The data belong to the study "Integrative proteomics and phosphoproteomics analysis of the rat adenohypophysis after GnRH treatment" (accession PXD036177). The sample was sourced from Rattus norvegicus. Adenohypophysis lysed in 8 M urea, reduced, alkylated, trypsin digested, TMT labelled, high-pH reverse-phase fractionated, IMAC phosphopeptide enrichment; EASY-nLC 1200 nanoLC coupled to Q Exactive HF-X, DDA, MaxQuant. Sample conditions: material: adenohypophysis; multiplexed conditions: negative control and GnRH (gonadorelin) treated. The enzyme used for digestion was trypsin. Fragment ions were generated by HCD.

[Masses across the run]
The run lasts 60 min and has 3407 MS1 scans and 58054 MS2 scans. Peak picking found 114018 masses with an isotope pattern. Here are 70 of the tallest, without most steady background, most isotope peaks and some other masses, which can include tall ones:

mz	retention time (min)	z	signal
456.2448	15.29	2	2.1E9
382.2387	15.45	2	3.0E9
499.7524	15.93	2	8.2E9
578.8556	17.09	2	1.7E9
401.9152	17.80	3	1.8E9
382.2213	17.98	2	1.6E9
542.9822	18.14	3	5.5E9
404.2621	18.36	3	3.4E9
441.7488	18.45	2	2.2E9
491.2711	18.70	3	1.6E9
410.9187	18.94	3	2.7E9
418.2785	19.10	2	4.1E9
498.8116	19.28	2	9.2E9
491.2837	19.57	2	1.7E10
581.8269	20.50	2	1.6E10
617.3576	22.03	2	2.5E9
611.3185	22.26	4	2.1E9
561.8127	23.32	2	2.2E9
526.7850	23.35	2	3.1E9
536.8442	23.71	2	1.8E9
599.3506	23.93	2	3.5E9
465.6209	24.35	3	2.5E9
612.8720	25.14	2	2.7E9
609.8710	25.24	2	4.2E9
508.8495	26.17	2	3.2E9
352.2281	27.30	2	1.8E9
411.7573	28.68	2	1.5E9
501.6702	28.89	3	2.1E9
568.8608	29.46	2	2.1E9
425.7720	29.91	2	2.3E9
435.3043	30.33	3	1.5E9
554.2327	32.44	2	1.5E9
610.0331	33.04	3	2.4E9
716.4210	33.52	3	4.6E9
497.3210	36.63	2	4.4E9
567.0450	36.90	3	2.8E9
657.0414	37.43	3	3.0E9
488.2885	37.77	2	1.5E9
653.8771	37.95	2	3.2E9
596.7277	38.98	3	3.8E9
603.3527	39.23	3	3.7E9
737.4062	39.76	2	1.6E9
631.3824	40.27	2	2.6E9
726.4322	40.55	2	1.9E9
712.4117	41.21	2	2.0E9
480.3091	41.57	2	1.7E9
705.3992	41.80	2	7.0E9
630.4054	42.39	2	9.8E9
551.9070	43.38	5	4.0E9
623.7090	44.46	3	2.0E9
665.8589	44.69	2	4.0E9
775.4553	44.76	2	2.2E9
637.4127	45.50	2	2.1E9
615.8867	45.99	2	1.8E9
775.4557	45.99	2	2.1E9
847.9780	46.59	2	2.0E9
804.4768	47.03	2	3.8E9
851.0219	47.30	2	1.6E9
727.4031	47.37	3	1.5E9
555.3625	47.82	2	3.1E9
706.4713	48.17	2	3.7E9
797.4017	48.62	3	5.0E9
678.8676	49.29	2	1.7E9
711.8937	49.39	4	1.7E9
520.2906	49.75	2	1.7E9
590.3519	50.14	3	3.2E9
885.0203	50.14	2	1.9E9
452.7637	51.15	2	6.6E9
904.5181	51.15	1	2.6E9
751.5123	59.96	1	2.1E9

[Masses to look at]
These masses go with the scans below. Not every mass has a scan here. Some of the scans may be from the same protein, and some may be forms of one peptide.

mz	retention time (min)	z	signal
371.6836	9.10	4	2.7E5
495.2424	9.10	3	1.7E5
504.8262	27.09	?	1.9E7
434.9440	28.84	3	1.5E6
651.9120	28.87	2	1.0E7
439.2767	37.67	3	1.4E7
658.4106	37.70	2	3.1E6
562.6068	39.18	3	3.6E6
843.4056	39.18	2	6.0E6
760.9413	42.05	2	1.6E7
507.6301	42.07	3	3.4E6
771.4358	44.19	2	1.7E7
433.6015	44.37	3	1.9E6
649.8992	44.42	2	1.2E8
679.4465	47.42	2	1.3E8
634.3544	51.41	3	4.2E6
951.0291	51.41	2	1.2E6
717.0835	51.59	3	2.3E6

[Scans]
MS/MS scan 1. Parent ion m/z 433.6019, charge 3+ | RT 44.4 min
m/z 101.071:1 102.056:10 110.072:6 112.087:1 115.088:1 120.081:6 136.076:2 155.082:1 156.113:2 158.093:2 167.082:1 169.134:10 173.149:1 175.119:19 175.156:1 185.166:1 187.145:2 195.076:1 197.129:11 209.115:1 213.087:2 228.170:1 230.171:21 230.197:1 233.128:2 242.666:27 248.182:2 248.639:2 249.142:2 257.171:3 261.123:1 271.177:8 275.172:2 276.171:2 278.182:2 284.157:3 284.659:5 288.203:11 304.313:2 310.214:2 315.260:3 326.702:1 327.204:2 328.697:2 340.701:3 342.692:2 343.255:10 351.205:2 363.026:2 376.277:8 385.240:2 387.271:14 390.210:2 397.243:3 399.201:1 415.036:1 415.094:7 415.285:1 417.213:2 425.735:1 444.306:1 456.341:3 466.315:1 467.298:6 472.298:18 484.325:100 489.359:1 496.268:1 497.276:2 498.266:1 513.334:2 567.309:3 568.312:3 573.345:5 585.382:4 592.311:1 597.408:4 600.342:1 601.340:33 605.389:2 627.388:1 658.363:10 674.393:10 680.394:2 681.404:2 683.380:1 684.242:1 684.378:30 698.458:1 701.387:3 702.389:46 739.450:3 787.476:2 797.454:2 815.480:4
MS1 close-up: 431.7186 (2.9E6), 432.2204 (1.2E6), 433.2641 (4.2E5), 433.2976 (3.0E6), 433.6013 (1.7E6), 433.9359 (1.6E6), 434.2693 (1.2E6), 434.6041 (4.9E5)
Interpretation: (+229.16)-LEETLPVIR
Chance of being right: 0.99
Other possibilities: none in contention
From: ATPase Get3 (Get3, G3V9T7)
Matched peaks: {"484.325": "y4+", "702.389": "b4+", "601.340": "b3+", "684.378": "b4-H2O+", "242.666": "y4++", "230.171": "tag ion", "175.119": "y1+", "472.298": "b2+", "387.271": "y3+", "197.129": "internal-PV", "288.203": "y2+", "169.134": "internal-PV-CO", "674.393": "a4+", "102.056": "imm. E", "343.255": "b1+", "271.177": "y2-NH3+", "467.298": "y4-NH3+", "573.345": "a3+", "597.408": "y5+", "815.480": "b5+", "315.260": "a1+", "158.093": "y1-NH3+", "310.214": "internal-LPV", "787.476": "a5+", "698.458": "y6+", "444.306": "a2+", "112.087": "imm. R-NH3", "466.315": "y4-H2O+"}

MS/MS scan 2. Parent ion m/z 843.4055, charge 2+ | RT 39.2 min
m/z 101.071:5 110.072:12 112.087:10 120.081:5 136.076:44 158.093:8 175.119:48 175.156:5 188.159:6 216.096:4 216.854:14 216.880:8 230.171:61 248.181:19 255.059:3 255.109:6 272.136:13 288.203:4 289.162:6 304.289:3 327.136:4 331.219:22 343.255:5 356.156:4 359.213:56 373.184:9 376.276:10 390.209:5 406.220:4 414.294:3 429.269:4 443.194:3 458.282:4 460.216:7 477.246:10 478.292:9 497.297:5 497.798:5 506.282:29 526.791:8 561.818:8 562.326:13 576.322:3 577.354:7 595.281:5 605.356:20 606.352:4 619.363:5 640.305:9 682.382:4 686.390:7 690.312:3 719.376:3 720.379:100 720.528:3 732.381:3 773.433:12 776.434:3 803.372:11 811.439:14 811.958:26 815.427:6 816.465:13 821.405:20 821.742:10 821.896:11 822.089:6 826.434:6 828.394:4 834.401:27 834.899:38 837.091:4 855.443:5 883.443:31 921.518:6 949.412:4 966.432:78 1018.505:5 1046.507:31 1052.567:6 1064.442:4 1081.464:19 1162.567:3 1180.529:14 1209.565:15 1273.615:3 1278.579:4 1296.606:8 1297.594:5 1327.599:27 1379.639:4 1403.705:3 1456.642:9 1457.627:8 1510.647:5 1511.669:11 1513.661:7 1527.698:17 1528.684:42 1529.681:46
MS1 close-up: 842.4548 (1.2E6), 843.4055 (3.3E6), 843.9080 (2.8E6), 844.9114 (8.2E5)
Interpretation: (+229.16)-EFVDYYYSTNR
Chance of being right: 0.99
Other possibilities: none in contention
From: Lysine-specific demethylase PHF2 (Phf2, A0A8I5ZVJ1)
Matched peaks: {"720.379": "b4+", "966.432": "y7+", "230.171": "tag ion", "359.213": "b1+", "175.119": "y1+", "136.076": "imm. Y", "834.899": "precursor-NH3++", "883.443": "b5+", "1046.507": "b6+", "506.282": "b2+", "834.401": "precursor-H2O++", "1327.599": "y10+", "331.219": "a1+", "605.356": "b3+", "1081.464": "y8+", "1209.565": "b7+", "1180.529": "y9+", "272.136": "y2-NH3+", "803.372": "y6+", "477.246": "y4+", "112.087": "imm. R-NH3", "640.305": "y5+", "478.292": "a2+", "373.184": "y3-NH3+", "158.093": "y1-NH3+", "1296.606": "b8+", "460.216": "y4-NH3+", "577.354": "a3+", "289.162": "y2+", "1018.505": "a6+", "390.209": "y3+", "855.443": "a5+", "120.081": "imm. F", "1278.579": "b8-H2O+", "949.412": "y7-NH3+", "1064.442": "y8-NH3+", "216.096": "internal-TN", "1379.639": "b9-H2O+", "327.136": "internal-YY"}

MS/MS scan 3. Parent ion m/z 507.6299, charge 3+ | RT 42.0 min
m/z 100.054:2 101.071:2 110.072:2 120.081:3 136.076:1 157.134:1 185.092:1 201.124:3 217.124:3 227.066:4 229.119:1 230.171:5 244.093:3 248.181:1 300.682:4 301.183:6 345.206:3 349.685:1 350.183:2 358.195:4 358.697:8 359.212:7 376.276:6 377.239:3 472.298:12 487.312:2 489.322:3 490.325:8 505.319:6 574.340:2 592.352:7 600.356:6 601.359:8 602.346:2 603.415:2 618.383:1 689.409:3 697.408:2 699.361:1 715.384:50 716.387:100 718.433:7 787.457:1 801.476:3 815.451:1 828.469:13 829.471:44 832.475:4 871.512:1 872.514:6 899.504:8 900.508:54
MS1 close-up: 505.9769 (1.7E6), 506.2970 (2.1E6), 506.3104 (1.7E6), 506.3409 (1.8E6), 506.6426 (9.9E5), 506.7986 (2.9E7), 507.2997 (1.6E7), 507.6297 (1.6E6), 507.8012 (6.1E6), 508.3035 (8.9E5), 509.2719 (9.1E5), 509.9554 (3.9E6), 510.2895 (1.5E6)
Interpretation: (+229.16)-FLIDNPSEK(+229.16)
Chance of being right: 0.90
Other possibilities: none in contention
From: Cleavage and polyadenylation specificity factor subunit 2 (Cpsf2, A0A0G2KA08)
Matched peaks: {"490.325": "b2+", "718.433": "b4+", "592.352": "y3+", "505.319": "y2+", "376.276": "y1+", "230.171": "tag ion", "832.475": "b5+", "345.206": "y4++", "377.239": "b1+", "120.081": "imm. F", "689.409": "y4+", "603.415": "b3+", "574.340": "y3-H2O+", "487.312": "y2-H2O+", "815.451": "b5-NH3+"}

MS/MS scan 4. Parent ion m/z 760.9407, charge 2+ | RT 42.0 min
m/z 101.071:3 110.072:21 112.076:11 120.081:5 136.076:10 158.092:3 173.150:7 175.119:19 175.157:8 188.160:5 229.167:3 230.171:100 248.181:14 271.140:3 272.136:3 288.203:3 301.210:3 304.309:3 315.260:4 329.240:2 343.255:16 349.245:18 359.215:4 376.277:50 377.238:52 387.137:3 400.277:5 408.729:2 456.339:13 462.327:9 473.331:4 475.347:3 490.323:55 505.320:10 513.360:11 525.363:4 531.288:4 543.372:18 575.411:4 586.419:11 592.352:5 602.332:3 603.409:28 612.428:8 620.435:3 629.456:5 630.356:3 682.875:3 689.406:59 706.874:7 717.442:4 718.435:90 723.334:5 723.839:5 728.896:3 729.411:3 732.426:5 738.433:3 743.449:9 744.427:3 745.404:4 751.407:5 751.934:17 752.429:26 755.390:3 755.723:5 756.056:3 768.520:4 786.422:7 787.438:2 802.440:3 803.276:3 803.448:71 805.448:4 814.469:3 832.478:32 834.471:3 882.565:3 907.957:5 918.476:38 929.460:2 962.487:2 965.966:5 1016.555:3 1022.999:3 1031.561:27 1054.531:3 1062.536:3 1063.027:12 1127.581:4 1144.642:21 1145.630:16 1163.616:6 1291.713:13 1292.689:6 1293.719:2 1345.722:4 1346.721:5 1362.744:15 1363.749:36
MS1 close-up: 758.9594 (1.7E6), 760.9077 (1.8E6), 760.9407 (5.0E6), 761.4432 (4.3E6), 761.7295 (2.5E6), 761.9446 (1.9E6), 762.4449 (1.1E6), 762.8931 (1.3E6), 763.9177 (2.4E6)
Same neutral mass as scan 3, in a different charge state and at about the same time. The peaks in common include scan 3's b2+, b3+, b4+, b5+, y1+, y2+, y3+ and y4+.
Interpretation: (+229.16)-FLIDNPSEK(+229.16)
Chance of being right: 0.99
Other possibilities: none in contention
From: Cleavage and polyadenylation specificity factor subunit 2 (Cpsf2, A0A0G2KA08)
Matched peaks: {"230.171": "tag ion", "718.435": "b4+", "803.448": "y5+", "689.406": "y4+", "490.323": "b2+", "377.238": "b1+", "376.277": "y1+", "918.476": "y6+", "832.478": "b5+", "603.409": "b3+", "1031.561": "y7+", "752.429": "precursor-NH3++", "1144.642": "y8+", "349.245": "a1+", "751.934": "precursor-H2O++", "505.320": "y2+", "462.327": "a2+", "786.422": "y5-NH3+", "592.352": "y3+", "120.081": "imm. F", "575.411": "a3+", "1016.555": "b7+", "814.469": "b5-H2O+"}

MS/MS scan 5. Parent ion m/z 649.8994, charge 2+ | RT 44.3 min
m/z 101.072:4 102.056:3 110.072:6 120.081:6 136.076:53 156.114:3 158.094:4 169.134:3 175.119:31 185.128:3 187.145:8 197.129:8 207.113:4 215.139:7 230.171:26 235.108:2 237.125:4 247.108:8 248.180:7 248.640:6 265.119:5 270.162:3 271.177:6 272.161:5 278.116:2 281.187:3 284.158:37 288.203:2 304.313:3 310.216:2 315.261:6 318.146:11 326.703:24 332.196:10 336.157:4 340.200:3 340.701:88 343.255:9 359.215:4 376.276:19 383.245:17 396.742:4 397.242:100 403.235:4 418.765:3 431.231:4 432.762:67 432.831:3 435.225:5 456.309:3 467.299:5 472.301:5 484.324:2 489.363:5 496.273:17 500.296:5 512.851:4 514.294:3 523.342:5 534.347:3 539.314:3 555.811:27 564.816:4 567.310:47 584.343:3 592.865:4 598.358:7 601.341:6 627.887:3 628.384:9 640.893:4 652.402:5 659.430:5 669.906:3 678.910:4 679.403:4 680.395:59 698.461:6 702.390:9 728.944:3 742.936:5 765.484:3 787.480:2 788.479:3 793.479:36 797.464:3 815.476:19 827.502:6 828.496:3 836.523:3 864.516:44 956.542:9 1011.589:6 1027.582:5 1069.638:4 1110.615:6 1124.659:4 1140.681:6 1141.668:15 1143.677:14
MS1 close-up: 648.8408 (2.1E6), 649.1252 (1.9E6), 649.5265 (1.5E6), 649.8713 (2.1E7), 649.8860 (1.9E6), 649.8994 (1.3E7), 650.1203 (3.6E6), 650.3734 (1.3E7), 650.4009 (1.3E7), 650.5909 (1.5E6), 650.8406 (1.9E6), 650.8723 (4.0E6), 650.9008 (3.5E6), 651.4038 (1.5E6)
Same neutral mass as scan 1, at another charge and at about the same time. Recurring here: that scan's b2+, b3+, b4+, b5+, y1+, y2+, y4+ and y6+.
Interpretation: (+229.16)-LEETLPVIR
Chance of being right: 0.90
Other possibilities: none in contention
From: ATPase Get3 (Get3, G3V9T7)
Matched peaks: {"175.119": "y1+", "230.171": "tag ion", "815.476": "b5+", "343.255": "b1+", "956.542": "y8+", "702.390": "b4+", "827.502": "y7+", "698.461": "y6+", "315.261": "a1+", "601.341": "b3+", "271.177": "y2-NH3+", "1011.589": "b7+", "467.299": "y4-NH3+", "472.301": "b2+", "640.893": "precursor-H2O++", "1124.659": "b8+", "158.094": "y1-NH3+", "797.464": "b5-H2O+", "102.056": "imm. E", "787.480": "a5+", "484.324": "y4+", "288.203": "y2+"}

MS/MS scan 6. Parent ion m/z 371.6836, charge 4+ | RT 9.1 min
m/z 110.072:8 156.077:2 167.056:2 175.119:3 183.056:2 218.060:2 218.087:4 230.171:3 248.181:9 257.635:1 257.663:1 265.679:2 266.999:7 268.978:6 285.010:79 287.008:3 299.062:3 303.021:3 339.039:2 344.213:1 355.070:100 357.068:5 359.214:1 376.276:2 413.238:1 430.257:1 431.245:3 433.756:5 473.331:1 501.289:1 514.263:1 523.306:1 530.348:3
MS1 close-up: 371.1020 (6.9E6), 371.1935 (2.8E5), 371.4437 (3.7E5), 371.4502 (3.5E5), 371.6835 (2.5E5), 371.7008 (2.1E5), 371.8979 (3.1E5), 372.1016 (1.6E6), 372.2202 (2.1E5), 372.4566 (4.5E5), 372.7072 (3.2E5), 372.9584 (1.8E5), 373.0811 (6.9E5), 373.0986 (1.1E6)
Interpretation: (+229.16)-NHLDQMM(+15.99)HGR
Chance of being right: 0.30
Other possibilities: (+229.16)-NHLDQM(+15.99)MHGR [0.25]
The doubt is over which residue is modified.
From: Schlafen family member 5 (Slfn5, A0A096MK60), if the peptide is right
Matched peaks, taking the likeliest candidate: {"110.072": "imm. H", "230.171": "tag ion", "175.119": "y1+", "344.213": "b1+"}

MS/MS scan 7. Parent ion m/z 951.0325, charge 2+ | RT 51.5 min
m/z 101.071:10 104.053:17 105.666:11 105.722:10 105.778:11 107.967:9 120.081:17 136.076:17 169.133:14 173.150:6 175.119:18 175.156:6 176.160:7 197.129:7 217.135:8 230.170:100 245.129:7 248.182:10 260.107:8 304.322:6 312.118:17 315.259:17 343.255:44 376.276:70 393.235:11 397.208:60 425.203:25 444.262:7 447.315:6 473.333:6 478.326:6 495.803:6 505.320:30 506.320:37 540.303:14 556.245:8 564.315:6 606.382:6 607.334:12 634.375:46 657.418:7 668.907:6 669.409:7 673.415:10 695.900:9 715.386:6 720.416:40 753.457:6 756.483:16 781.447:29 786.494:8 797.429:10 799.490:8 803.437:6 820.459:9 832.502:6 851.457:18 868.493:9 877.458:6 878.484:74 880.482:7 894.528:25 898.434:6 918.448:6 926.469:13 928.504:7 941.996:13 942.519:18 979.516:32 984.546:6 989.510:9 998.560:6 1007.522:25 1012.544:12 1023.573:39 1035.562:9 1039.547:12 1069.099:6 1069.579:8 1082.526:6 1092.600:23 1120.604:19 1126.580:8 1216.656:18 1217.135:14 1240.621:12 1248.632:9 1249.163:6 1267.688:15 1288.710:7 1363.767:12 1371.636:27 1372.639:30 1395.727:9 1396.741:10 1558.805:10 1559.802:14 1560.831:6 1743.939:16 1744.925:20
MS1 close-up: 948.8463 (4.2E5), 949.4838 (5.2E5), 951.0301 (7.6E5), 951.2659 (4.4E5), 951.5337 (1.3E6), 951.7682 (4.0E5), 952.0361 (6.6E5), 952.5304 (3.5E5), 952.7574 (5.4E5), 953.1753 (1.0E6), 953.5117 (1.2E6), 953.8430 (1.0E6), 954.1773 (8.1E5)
Interpretation: (+229.16)-LYQFIEPFEEK(+229.16)
Chance of being right: 0.99
Other possibilities: none in contention
From: CCR4-NOT transcription complex subunit 10 (Cnot10, Q5XIA4)
Matched peaks: {"230.170": "tag ion", "878.484": "y5+", "376.276": "y1+", "634.375": "b3+", "343.255": "b1+", "1023.573": "b6+", "506.320": "b2+", "505.320": "y2+", "781.447": "b4+", "1007.522": "y6+", "894.528": "b5+", "942.519": "precursor-NH3++", "315.259": "a1+", "120.081": "imm. F", "136.076": "imm. Y", "1267.688": "b8+", "1559.802": "y10+ iso1", "101.071": "imm. Q", "1396.741": "b9+", "1558.805": "y10+", "1395.727": "y9+", "989.510": "y6-H2O+", "478.326": "a2+", "606.382": "a3+"}

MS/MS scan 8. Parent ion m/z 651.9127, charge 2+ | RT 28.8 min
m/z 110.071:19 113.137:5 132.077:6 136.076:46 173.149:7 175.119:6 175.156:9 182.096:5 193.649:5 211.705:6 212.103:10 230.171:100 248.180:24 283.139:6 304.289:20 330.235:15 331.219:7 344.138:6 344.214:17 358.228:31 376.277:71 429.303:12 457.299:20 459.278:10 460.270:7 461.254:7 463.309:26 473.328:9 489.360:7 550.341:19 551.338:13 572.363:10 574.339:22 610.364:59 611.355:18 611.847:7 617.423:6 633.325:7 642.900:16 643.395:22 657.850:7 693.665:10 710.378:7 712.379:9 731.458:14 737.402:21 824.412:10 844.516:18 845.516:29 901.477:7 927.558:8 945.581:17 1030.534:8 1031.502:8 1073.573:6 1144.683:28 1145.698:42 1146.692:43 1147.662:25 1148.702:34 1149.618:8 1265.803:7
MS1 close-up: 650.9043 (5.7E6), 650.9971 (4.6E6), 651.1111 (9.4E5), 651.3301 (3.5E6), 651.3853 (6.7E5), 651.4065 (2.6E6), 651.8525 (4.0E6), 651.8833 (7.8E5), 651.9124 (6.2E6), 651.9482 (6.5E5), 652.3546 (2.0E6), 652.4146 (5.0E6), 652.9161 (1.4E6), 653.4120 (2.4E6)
Interpretation: (+229.16)-QTLNQLK(+229.16)
Chance of being right: 0.98
Other possibilities: none in contention
From: CCR4-NOT transcription complex subunit 10 (Cnot10, Q5XIA4)
Matched peaks: {"230.171": "tag ion", "376.277": "y1+", "358.228": "b1+", "643.395": "precursor-NH3++", "945.581": "y6+", "642.900": "precursor-H2O++", "330.235": "a1+", "731.458": "y4+", "459.278": "b2+", "572.363": "b3+", "927.558": "b6+", "489.360": "y2+", "617.423": "y3+"}

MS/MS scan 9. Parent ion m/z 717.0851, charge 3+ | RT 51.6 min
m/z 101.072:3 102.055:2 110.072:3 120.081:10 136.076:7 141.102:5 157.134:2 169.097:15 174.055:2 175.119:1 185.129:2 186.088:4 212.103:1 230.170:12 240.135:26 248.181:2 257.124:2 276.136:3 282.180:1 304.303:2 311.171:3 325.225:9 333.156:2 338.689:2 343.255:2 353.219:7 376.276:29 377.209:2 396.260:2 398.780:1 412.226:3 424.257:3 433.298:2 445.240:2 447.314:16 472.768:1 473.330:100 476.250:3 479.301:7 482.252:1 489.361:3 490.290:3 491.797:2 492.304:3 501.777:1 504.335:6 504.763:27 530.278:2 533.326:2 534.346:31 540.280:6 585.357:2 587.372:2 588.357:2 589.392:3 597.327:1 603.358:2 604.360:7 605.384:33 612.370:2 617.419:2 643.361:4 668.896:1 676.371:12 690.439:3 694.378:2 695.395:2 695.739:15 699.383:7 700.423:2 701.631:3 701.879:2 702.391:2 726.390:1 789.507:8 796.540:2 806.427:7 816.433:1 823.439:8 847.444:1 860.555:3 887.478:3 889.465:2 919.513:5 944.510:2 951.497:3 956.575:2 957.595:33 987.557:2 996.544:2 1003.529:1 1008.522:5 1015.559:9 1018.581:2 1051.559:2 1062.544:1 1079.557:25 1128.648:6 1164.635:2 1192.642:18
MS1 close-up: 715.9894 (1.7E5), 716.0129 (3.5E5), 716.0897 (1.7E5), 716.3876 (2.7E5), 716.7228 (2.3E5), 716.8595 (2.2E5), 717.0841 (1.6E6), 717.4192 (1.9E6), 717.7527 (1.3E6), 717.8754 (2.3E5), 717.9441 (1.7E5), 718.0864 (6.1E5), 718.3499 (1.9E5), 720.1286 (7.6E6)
Interpretation: (+229.16)-M(+15.99)LWFQGAIPAAIASAK(+229.16)
Chance of being right: 0.99
Other possibilities: none in contention
From: UBX domain-containing protein 4 (Ubxn4, Q5HZY0)
Matched peaks: {"605.384": "y4+", "957.595": "y8+", "534.346": "y3+", "376.276": "y1+", "240.135": "internal-PAA", "1079.557": "b7+", "1192.642": "b8+", "447.314": "y2+", "676.371": "b3+", "230.170": "tag ion", "120.081": "imm. F", "1015.559": "b7-CH4SO+", "789.507": "y6+", "823.439": "b4+", "353.219": "internal-AIPA", "479.301": "y8++", "1128.648": "b8-CH4SO+", "1008.522": "b6+", "951.497": "b5+", "424.257": "internal-PAAIA", "101.072": "imm. Q", "490.290": "b2+", "333.156": "internal-FQG", "1051.559": "a7+", "588.357": "y4-NH3+", "257.124": "internal-QGA", "587.372": "y4-H2O+", "612.370": "b3-CH4SO+", "377.209": "b1+", "282.180": "internal-AIP"}

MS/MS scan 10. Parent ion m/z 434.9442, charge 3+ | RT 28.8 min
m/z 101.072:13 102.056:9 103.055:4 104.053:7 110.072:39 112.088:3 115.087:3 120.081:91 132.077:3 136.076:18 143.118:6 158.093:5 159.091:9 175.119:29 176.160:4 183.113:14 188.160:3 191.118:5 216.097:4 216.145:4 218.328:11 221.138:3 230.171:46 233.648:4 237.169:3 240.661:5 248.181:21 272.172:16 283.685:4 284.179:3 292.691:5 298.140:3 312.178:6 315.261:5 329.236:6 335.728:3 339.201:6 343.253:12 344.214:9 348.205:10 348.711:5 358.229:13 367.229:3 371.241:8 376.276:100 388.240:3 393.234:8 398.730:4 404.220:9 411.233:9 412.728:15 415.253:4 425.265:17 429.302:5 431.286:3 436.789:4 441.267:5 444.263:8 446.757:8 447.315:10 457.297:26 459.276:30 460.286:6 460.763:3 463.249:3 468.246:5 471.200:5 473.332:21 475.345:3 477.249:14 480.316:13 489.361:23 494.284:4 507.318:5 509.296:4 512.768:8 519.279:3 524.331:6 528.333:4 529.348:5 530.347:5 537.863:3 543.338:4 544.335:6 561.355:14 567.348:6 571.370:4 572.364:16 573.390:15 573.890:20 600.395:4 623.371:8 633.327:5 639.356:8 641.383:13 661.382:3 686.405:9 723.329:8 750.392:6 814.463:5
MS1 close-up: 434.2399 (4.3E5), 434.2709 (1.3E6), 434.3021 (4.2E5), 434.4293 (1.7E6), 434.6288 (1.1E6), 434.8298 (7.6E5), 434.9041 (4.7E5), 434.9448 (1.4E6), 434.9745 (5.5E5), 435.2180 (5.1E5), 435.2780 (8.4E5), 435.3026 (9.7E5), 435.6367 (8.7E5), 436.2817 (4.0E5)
The same neutral mass as scan 8, in a different charge state and at about the same time. The peaks in common include that scan's b1+, b2+, b3+, y1+ and y2+.
Interpretation: (+229.16)-QTLNQLK(+229.16)
Chance of being right: 0.95
Other possibilities: none in contention
From: CCR4-NOT transcription complex subunit 10 (Cnot10, Q5XIA4)
Matched peaks: {"376.276": "y1+", "230.171": "tag ion", "459.276": "b2+", "489.361": "y2+", "572.364": "b3+", "358.229": "b1+", "101.072": "imm. Q", "686.405": "b4+", "814.463": "b5+", "441.267": "b2-H2O+", "600.395": "y3-NH3+", "431.286": "a2+"}

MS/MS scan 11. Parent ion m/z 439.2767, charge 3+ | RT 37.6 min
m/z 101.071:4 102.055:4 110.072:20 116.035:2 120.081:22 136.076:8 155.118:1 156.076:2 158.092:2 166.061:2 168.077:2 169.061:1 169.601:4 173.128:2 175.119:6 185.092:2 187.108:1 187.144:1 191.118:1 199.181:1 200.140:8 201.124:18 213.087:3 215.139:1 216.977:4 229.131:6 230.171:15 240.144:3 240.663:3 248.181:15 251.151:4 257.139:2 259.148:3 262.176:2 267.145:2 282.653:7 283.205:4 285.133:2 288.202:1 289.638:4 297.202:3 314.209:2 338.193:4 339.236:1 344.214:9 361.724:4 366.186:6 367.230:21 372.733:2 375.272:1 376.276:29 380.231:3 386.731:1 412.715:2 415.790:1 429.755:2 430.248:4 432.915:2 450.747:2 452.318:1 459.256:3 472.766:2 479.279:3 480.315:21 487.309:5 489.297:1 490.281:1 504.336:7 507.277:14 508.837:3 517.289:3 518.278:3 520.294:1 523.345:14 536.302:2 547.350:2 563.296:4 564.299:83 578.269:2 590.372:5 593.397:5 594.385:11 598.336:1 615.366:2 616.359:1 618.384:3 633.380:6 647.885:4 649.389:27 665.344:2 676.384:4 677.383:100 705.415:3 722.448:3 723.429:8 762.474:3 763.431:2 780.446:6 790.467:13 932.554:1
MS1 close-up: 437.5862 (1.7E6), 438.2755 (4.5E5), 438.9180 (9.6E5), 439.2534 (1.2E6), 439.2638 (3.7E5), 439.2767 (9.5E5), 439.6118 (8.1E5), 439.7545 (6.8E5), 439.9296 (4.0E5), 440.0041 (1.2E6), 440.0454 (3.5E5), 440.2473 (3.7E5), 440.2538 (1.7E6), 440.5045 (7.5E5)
Interpretation: (+229.16)-HLLEAFK(+229.16)
Chance of being right: 0.99
Other possibilities: none in contention
From: Lysine-specific demethylase PHF2 (Phf2, A0A8I5ZVJ1)
Matched peaks: {"376.276": "y1+", "120.081": "imm. F", "367.230": "b1+", "480.315": "b2+", "110.072": "imm. H", "230.171": "tag ion", "523.345": "y2+", "594.385": "y3+", "723.429": "y4+", "593.397": "b3+", "361.724": "b4++", "102.055": "imm. E", "705.415": "y4-H2O+", "722.448": "b4+", "240.663": "b2++", "297.202": "b3++", "262.176": "y2++", "339.236": "a1+", "452.318": "a2+"}

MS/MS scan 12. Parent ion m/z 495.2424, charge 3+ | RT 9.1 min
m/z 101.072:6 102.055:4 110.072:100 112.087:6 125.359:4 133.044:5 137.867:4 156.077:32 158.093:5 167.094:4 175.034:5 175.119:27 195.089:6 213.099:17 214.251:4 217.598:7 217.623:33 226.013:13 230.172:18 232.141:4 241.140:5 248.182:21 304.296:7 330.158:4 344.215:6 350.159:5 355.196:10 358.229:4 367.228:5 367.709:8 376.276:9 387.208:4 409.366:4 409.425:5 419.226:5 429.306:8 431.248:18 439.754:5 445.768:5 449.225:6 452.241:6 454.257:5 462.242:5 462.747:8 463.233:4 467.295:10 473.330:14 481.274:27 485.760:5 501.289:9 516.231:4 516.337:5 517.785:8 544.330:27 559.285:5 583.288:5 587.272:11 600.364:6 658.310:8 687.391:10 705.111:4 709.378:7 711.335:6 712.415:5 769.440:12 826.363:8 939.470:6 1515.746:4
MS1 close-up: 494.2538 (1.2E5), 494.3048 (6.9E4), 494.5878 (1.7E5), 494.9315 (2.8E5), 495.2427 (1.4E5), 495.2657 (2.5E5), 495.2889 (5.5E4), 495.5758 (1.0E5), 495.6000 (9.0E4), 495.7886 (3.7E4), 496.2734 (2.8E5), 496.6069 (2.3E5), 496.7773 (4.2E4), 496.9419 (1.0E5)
Interpretation: (+229.16)-NHLDQMM(+15.99)HGR
Chance of being right: 0.80
Other possibilities: (+229.16)-NHLDQM(+15.99)MHGR [0.20]
The doubt is over which residue is modified.
From: Schlafen family member 5 (Slfn5, A0A096MK60)
Matched peaks, taking the likeliest candidate: {"110.072": "imm. H", "481.274": "b2+", "175.119": "y1+", "230.172": "tag ion", "355.196": "b4++", "826.363": "y7-CH4SO+", "709.378": "b4+", "344.215": "b1+", "711.335": "y6-CH4SO+", "452.241": "y4-CH4SO+", "112.087": "imm. R-NH3", "101.072": "imm. Q", "158.093": "y1-NH3+", "419.226": "b5++", "241.140": "b2++", "516.231": "y4+", "232.141": "y2+"}

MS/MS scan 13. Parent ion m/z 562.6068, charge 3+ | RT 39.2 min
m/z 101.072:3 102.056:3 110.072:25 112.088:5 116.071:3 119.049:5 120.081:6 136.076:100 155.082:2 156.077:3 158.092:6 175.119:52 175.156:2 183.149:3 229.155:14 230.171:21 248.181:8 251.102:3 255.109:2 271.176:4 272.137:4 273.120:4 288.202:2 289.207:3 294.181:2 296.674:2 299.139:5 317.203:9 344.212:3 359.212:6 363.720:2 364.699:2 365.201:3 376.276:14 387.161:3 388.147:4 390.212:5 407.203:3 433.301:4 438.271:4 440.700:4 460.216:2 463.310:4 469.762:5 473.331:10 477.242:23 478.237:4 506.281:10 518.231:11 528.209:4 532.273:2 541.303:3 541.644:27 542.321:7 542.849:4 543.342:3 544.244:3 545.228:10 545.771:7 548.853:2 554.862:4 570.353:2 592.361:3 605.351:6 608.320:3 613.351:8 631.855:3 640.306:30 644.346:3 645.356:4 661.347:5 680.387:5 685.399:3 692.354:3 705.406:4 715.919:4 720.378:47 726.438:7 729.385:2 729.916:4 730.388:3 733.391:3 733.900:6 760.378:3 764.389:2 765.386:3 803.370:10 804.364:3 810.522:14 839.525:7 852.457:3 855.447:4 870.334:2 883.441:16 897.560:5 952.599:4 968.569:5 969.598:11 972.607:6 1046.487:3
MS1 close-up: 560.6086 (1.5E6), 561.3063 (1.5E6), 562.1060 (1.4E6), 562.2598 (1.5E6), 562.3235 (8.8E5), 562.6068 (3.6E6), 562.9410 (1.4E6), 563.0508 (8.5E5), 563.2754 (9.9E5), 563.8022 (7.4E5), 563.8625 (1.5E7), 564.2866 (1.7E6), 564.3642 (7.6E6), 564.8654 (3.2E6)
Same neutral mass as scan 2, in a different charge state and at about the same time. Recurring here: that scan's b3+, b4+, b5+, y1+, y3+, y4+, y5+ and y6+.
Interpretation: (+229.16)-EFVDYYYSTNR
Chance of being right: 0.99
Other possibilities: none in contention
From: Lysine-specific demethylase PHF2 (Phf2, A0A8I5ZVJ1)
Matched peaks: {"136.076": "imm. Y", "175.119": "y1+", "720.378": "b4+", "640.306": "y5+", "477.242": "y4+", "230.171": "tag ion", "883.441": "b5+", "506.281": "b2+", "803.370": "y6+", "158.092": "y1-NH3+", "120.081": "imm. F", "359.212": "b1+", "605.351": "b3+", "390.212": "y3+", "112.088": "imm. R-NH3", "855.447": "a5+", "272.137": "y2-NH3+", "251.102": "internal-YS", "102.056": "imm. E", "460.216": "y4-NH3+"}

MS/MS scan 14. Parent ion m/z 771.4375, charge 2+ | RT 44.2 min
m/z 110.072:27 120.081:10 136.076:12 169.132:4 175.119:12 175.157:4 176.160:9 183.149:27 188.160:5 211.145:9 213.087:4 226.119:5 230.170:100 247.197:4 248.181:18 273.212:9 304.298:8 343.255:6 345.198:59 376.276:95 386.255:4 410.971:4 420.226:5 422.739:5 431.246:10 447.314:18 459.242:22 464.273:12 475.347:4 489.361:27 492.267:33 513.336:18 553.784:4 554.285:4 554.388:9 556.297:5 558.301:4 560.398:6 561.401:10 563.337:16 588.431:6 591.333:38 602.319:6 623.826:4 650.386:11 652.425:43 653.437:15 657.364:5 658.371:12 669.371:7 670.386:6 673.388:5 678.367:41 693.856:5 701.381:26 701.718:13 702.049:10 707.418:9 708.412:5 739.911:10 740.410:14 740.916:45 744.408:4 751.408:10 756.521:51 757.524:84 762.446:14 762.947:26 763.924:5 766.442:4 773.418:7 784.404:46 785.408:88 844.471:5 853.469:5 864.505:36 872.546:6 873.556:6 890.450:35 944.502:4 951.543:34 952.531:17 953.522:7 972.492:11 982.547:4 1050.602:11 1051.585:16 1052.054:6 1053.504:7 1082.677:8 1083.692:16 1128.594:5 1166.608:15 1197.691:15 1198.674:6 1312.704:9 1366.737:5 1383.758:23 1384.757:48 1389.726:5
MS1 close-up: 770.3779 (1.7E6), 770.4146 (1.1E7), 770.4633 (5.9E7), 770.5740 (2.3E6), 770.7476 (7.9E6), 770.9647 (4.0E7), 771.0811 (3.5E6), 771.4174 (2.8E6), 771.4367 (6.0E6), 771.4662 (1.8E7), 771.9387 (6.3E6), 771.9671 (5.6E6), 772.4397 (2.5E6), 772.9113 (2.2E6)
Interpretation: (+229.16)-DFVSPDYLK(+229.16)
Chance of being right: 0.99
Other possibilities: none in contention
From: Glycerophosphodiester phosphodiesterase 1 (Gde1, Q9JL55)
Matched peaks: {"230.170": "tag ion", "376.276": "y1+", "345.198": "b1+", "652.425": "y3+", "678.367": "b4+", "591.333": "b3+", "864.505": "y5+", "890.450": "b6+", "951.543": "y6+", "492.267": "b2+", "489.361": "y2+", "563.337": "a3+", "1166.608": "b8+", "1197.691": "y8+", "464.273": "a2+", "136.076": "imm. Y", "1050.602": "y7+", "120.081": "imm. F", "1053.504": "b7+"}

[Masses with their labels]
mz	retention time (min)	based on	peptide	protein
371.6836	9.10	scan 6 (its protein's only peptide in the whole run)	(+229.16)-NHLDQMM(+15.99)HGR (only a guess)	Slfn5, if the peptide is right (rests on one peptide)
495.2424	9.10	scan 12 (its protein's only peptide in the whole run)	(+229.16)-NHLDQMM(+15.99)HGR (site uncertain)	Slfn5 (rests on one peptide)
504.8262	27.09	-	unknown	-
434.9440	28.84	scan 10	(+229.16)-QTLNQLK(+229.16)	Cnot10
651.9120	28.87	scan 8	(+229.16)-QTLNQLK(+229.16)	Cnot10
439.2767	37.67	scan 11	(+229.16)-HLLEAFK(+229.16)	Phf2
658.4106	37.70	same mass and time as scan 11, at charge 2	(+229.16)-HLLEAFK(+229.16)	Phf2
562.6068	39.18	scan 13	(+229.16)-EFVDYYYSTNR	Phf2
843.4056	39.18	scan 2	(+229.16)-EFVDYYYSTNR	Phf2
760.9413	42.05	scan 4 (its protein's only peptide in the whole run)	(+229.16)-FLIDNPSEK(+229.16)	Cpsf2 (rests on one peptide)
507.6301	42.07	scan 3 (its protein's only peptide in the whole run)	(+229.16)-FLIDNPSEK(+229.16)	Cpsf2 (rests on one peptide)
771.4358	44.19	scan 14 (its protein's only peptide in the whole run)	(+229.16)-DFVSPDYLK(+229.16)	Gde1 (rests on one peptide)
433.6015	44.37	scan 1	(+229.16)-LEETLPVIR	Get3
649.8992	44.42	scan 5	(+229.16)-LEETLPVIR	Get3
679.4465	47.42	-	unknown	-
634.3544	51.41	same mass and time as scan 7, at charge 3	(+229.16)-LYQFIEPFEEK(+229.16)	Cnot10
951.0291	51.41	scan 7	(+229.16)-LYQFIEPFEEK(+229.16)	Cnot10
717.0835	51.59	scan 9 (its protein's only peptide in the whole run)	(+229.16)-M(+15.99)LWFQGAIPAAIASAK(+229.16)	Ubxn4 (rests on one peptide)

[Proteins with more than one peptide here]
- Scans 2, 11 and 13: 2 peptides of Lysine-specific demethylase PHF2 (Phf2, A0A8I5ZVJ1). These scans cover residues 404-414 and 604-610 of its 1324 residues.
- Scans 7, 8 and 10: 2 peptides of CCR4-NOT transcription complex subunit 10 (Cnot10, Q5XIA4). These scans cover residues 85-91 and 136-146 of its 744 residues.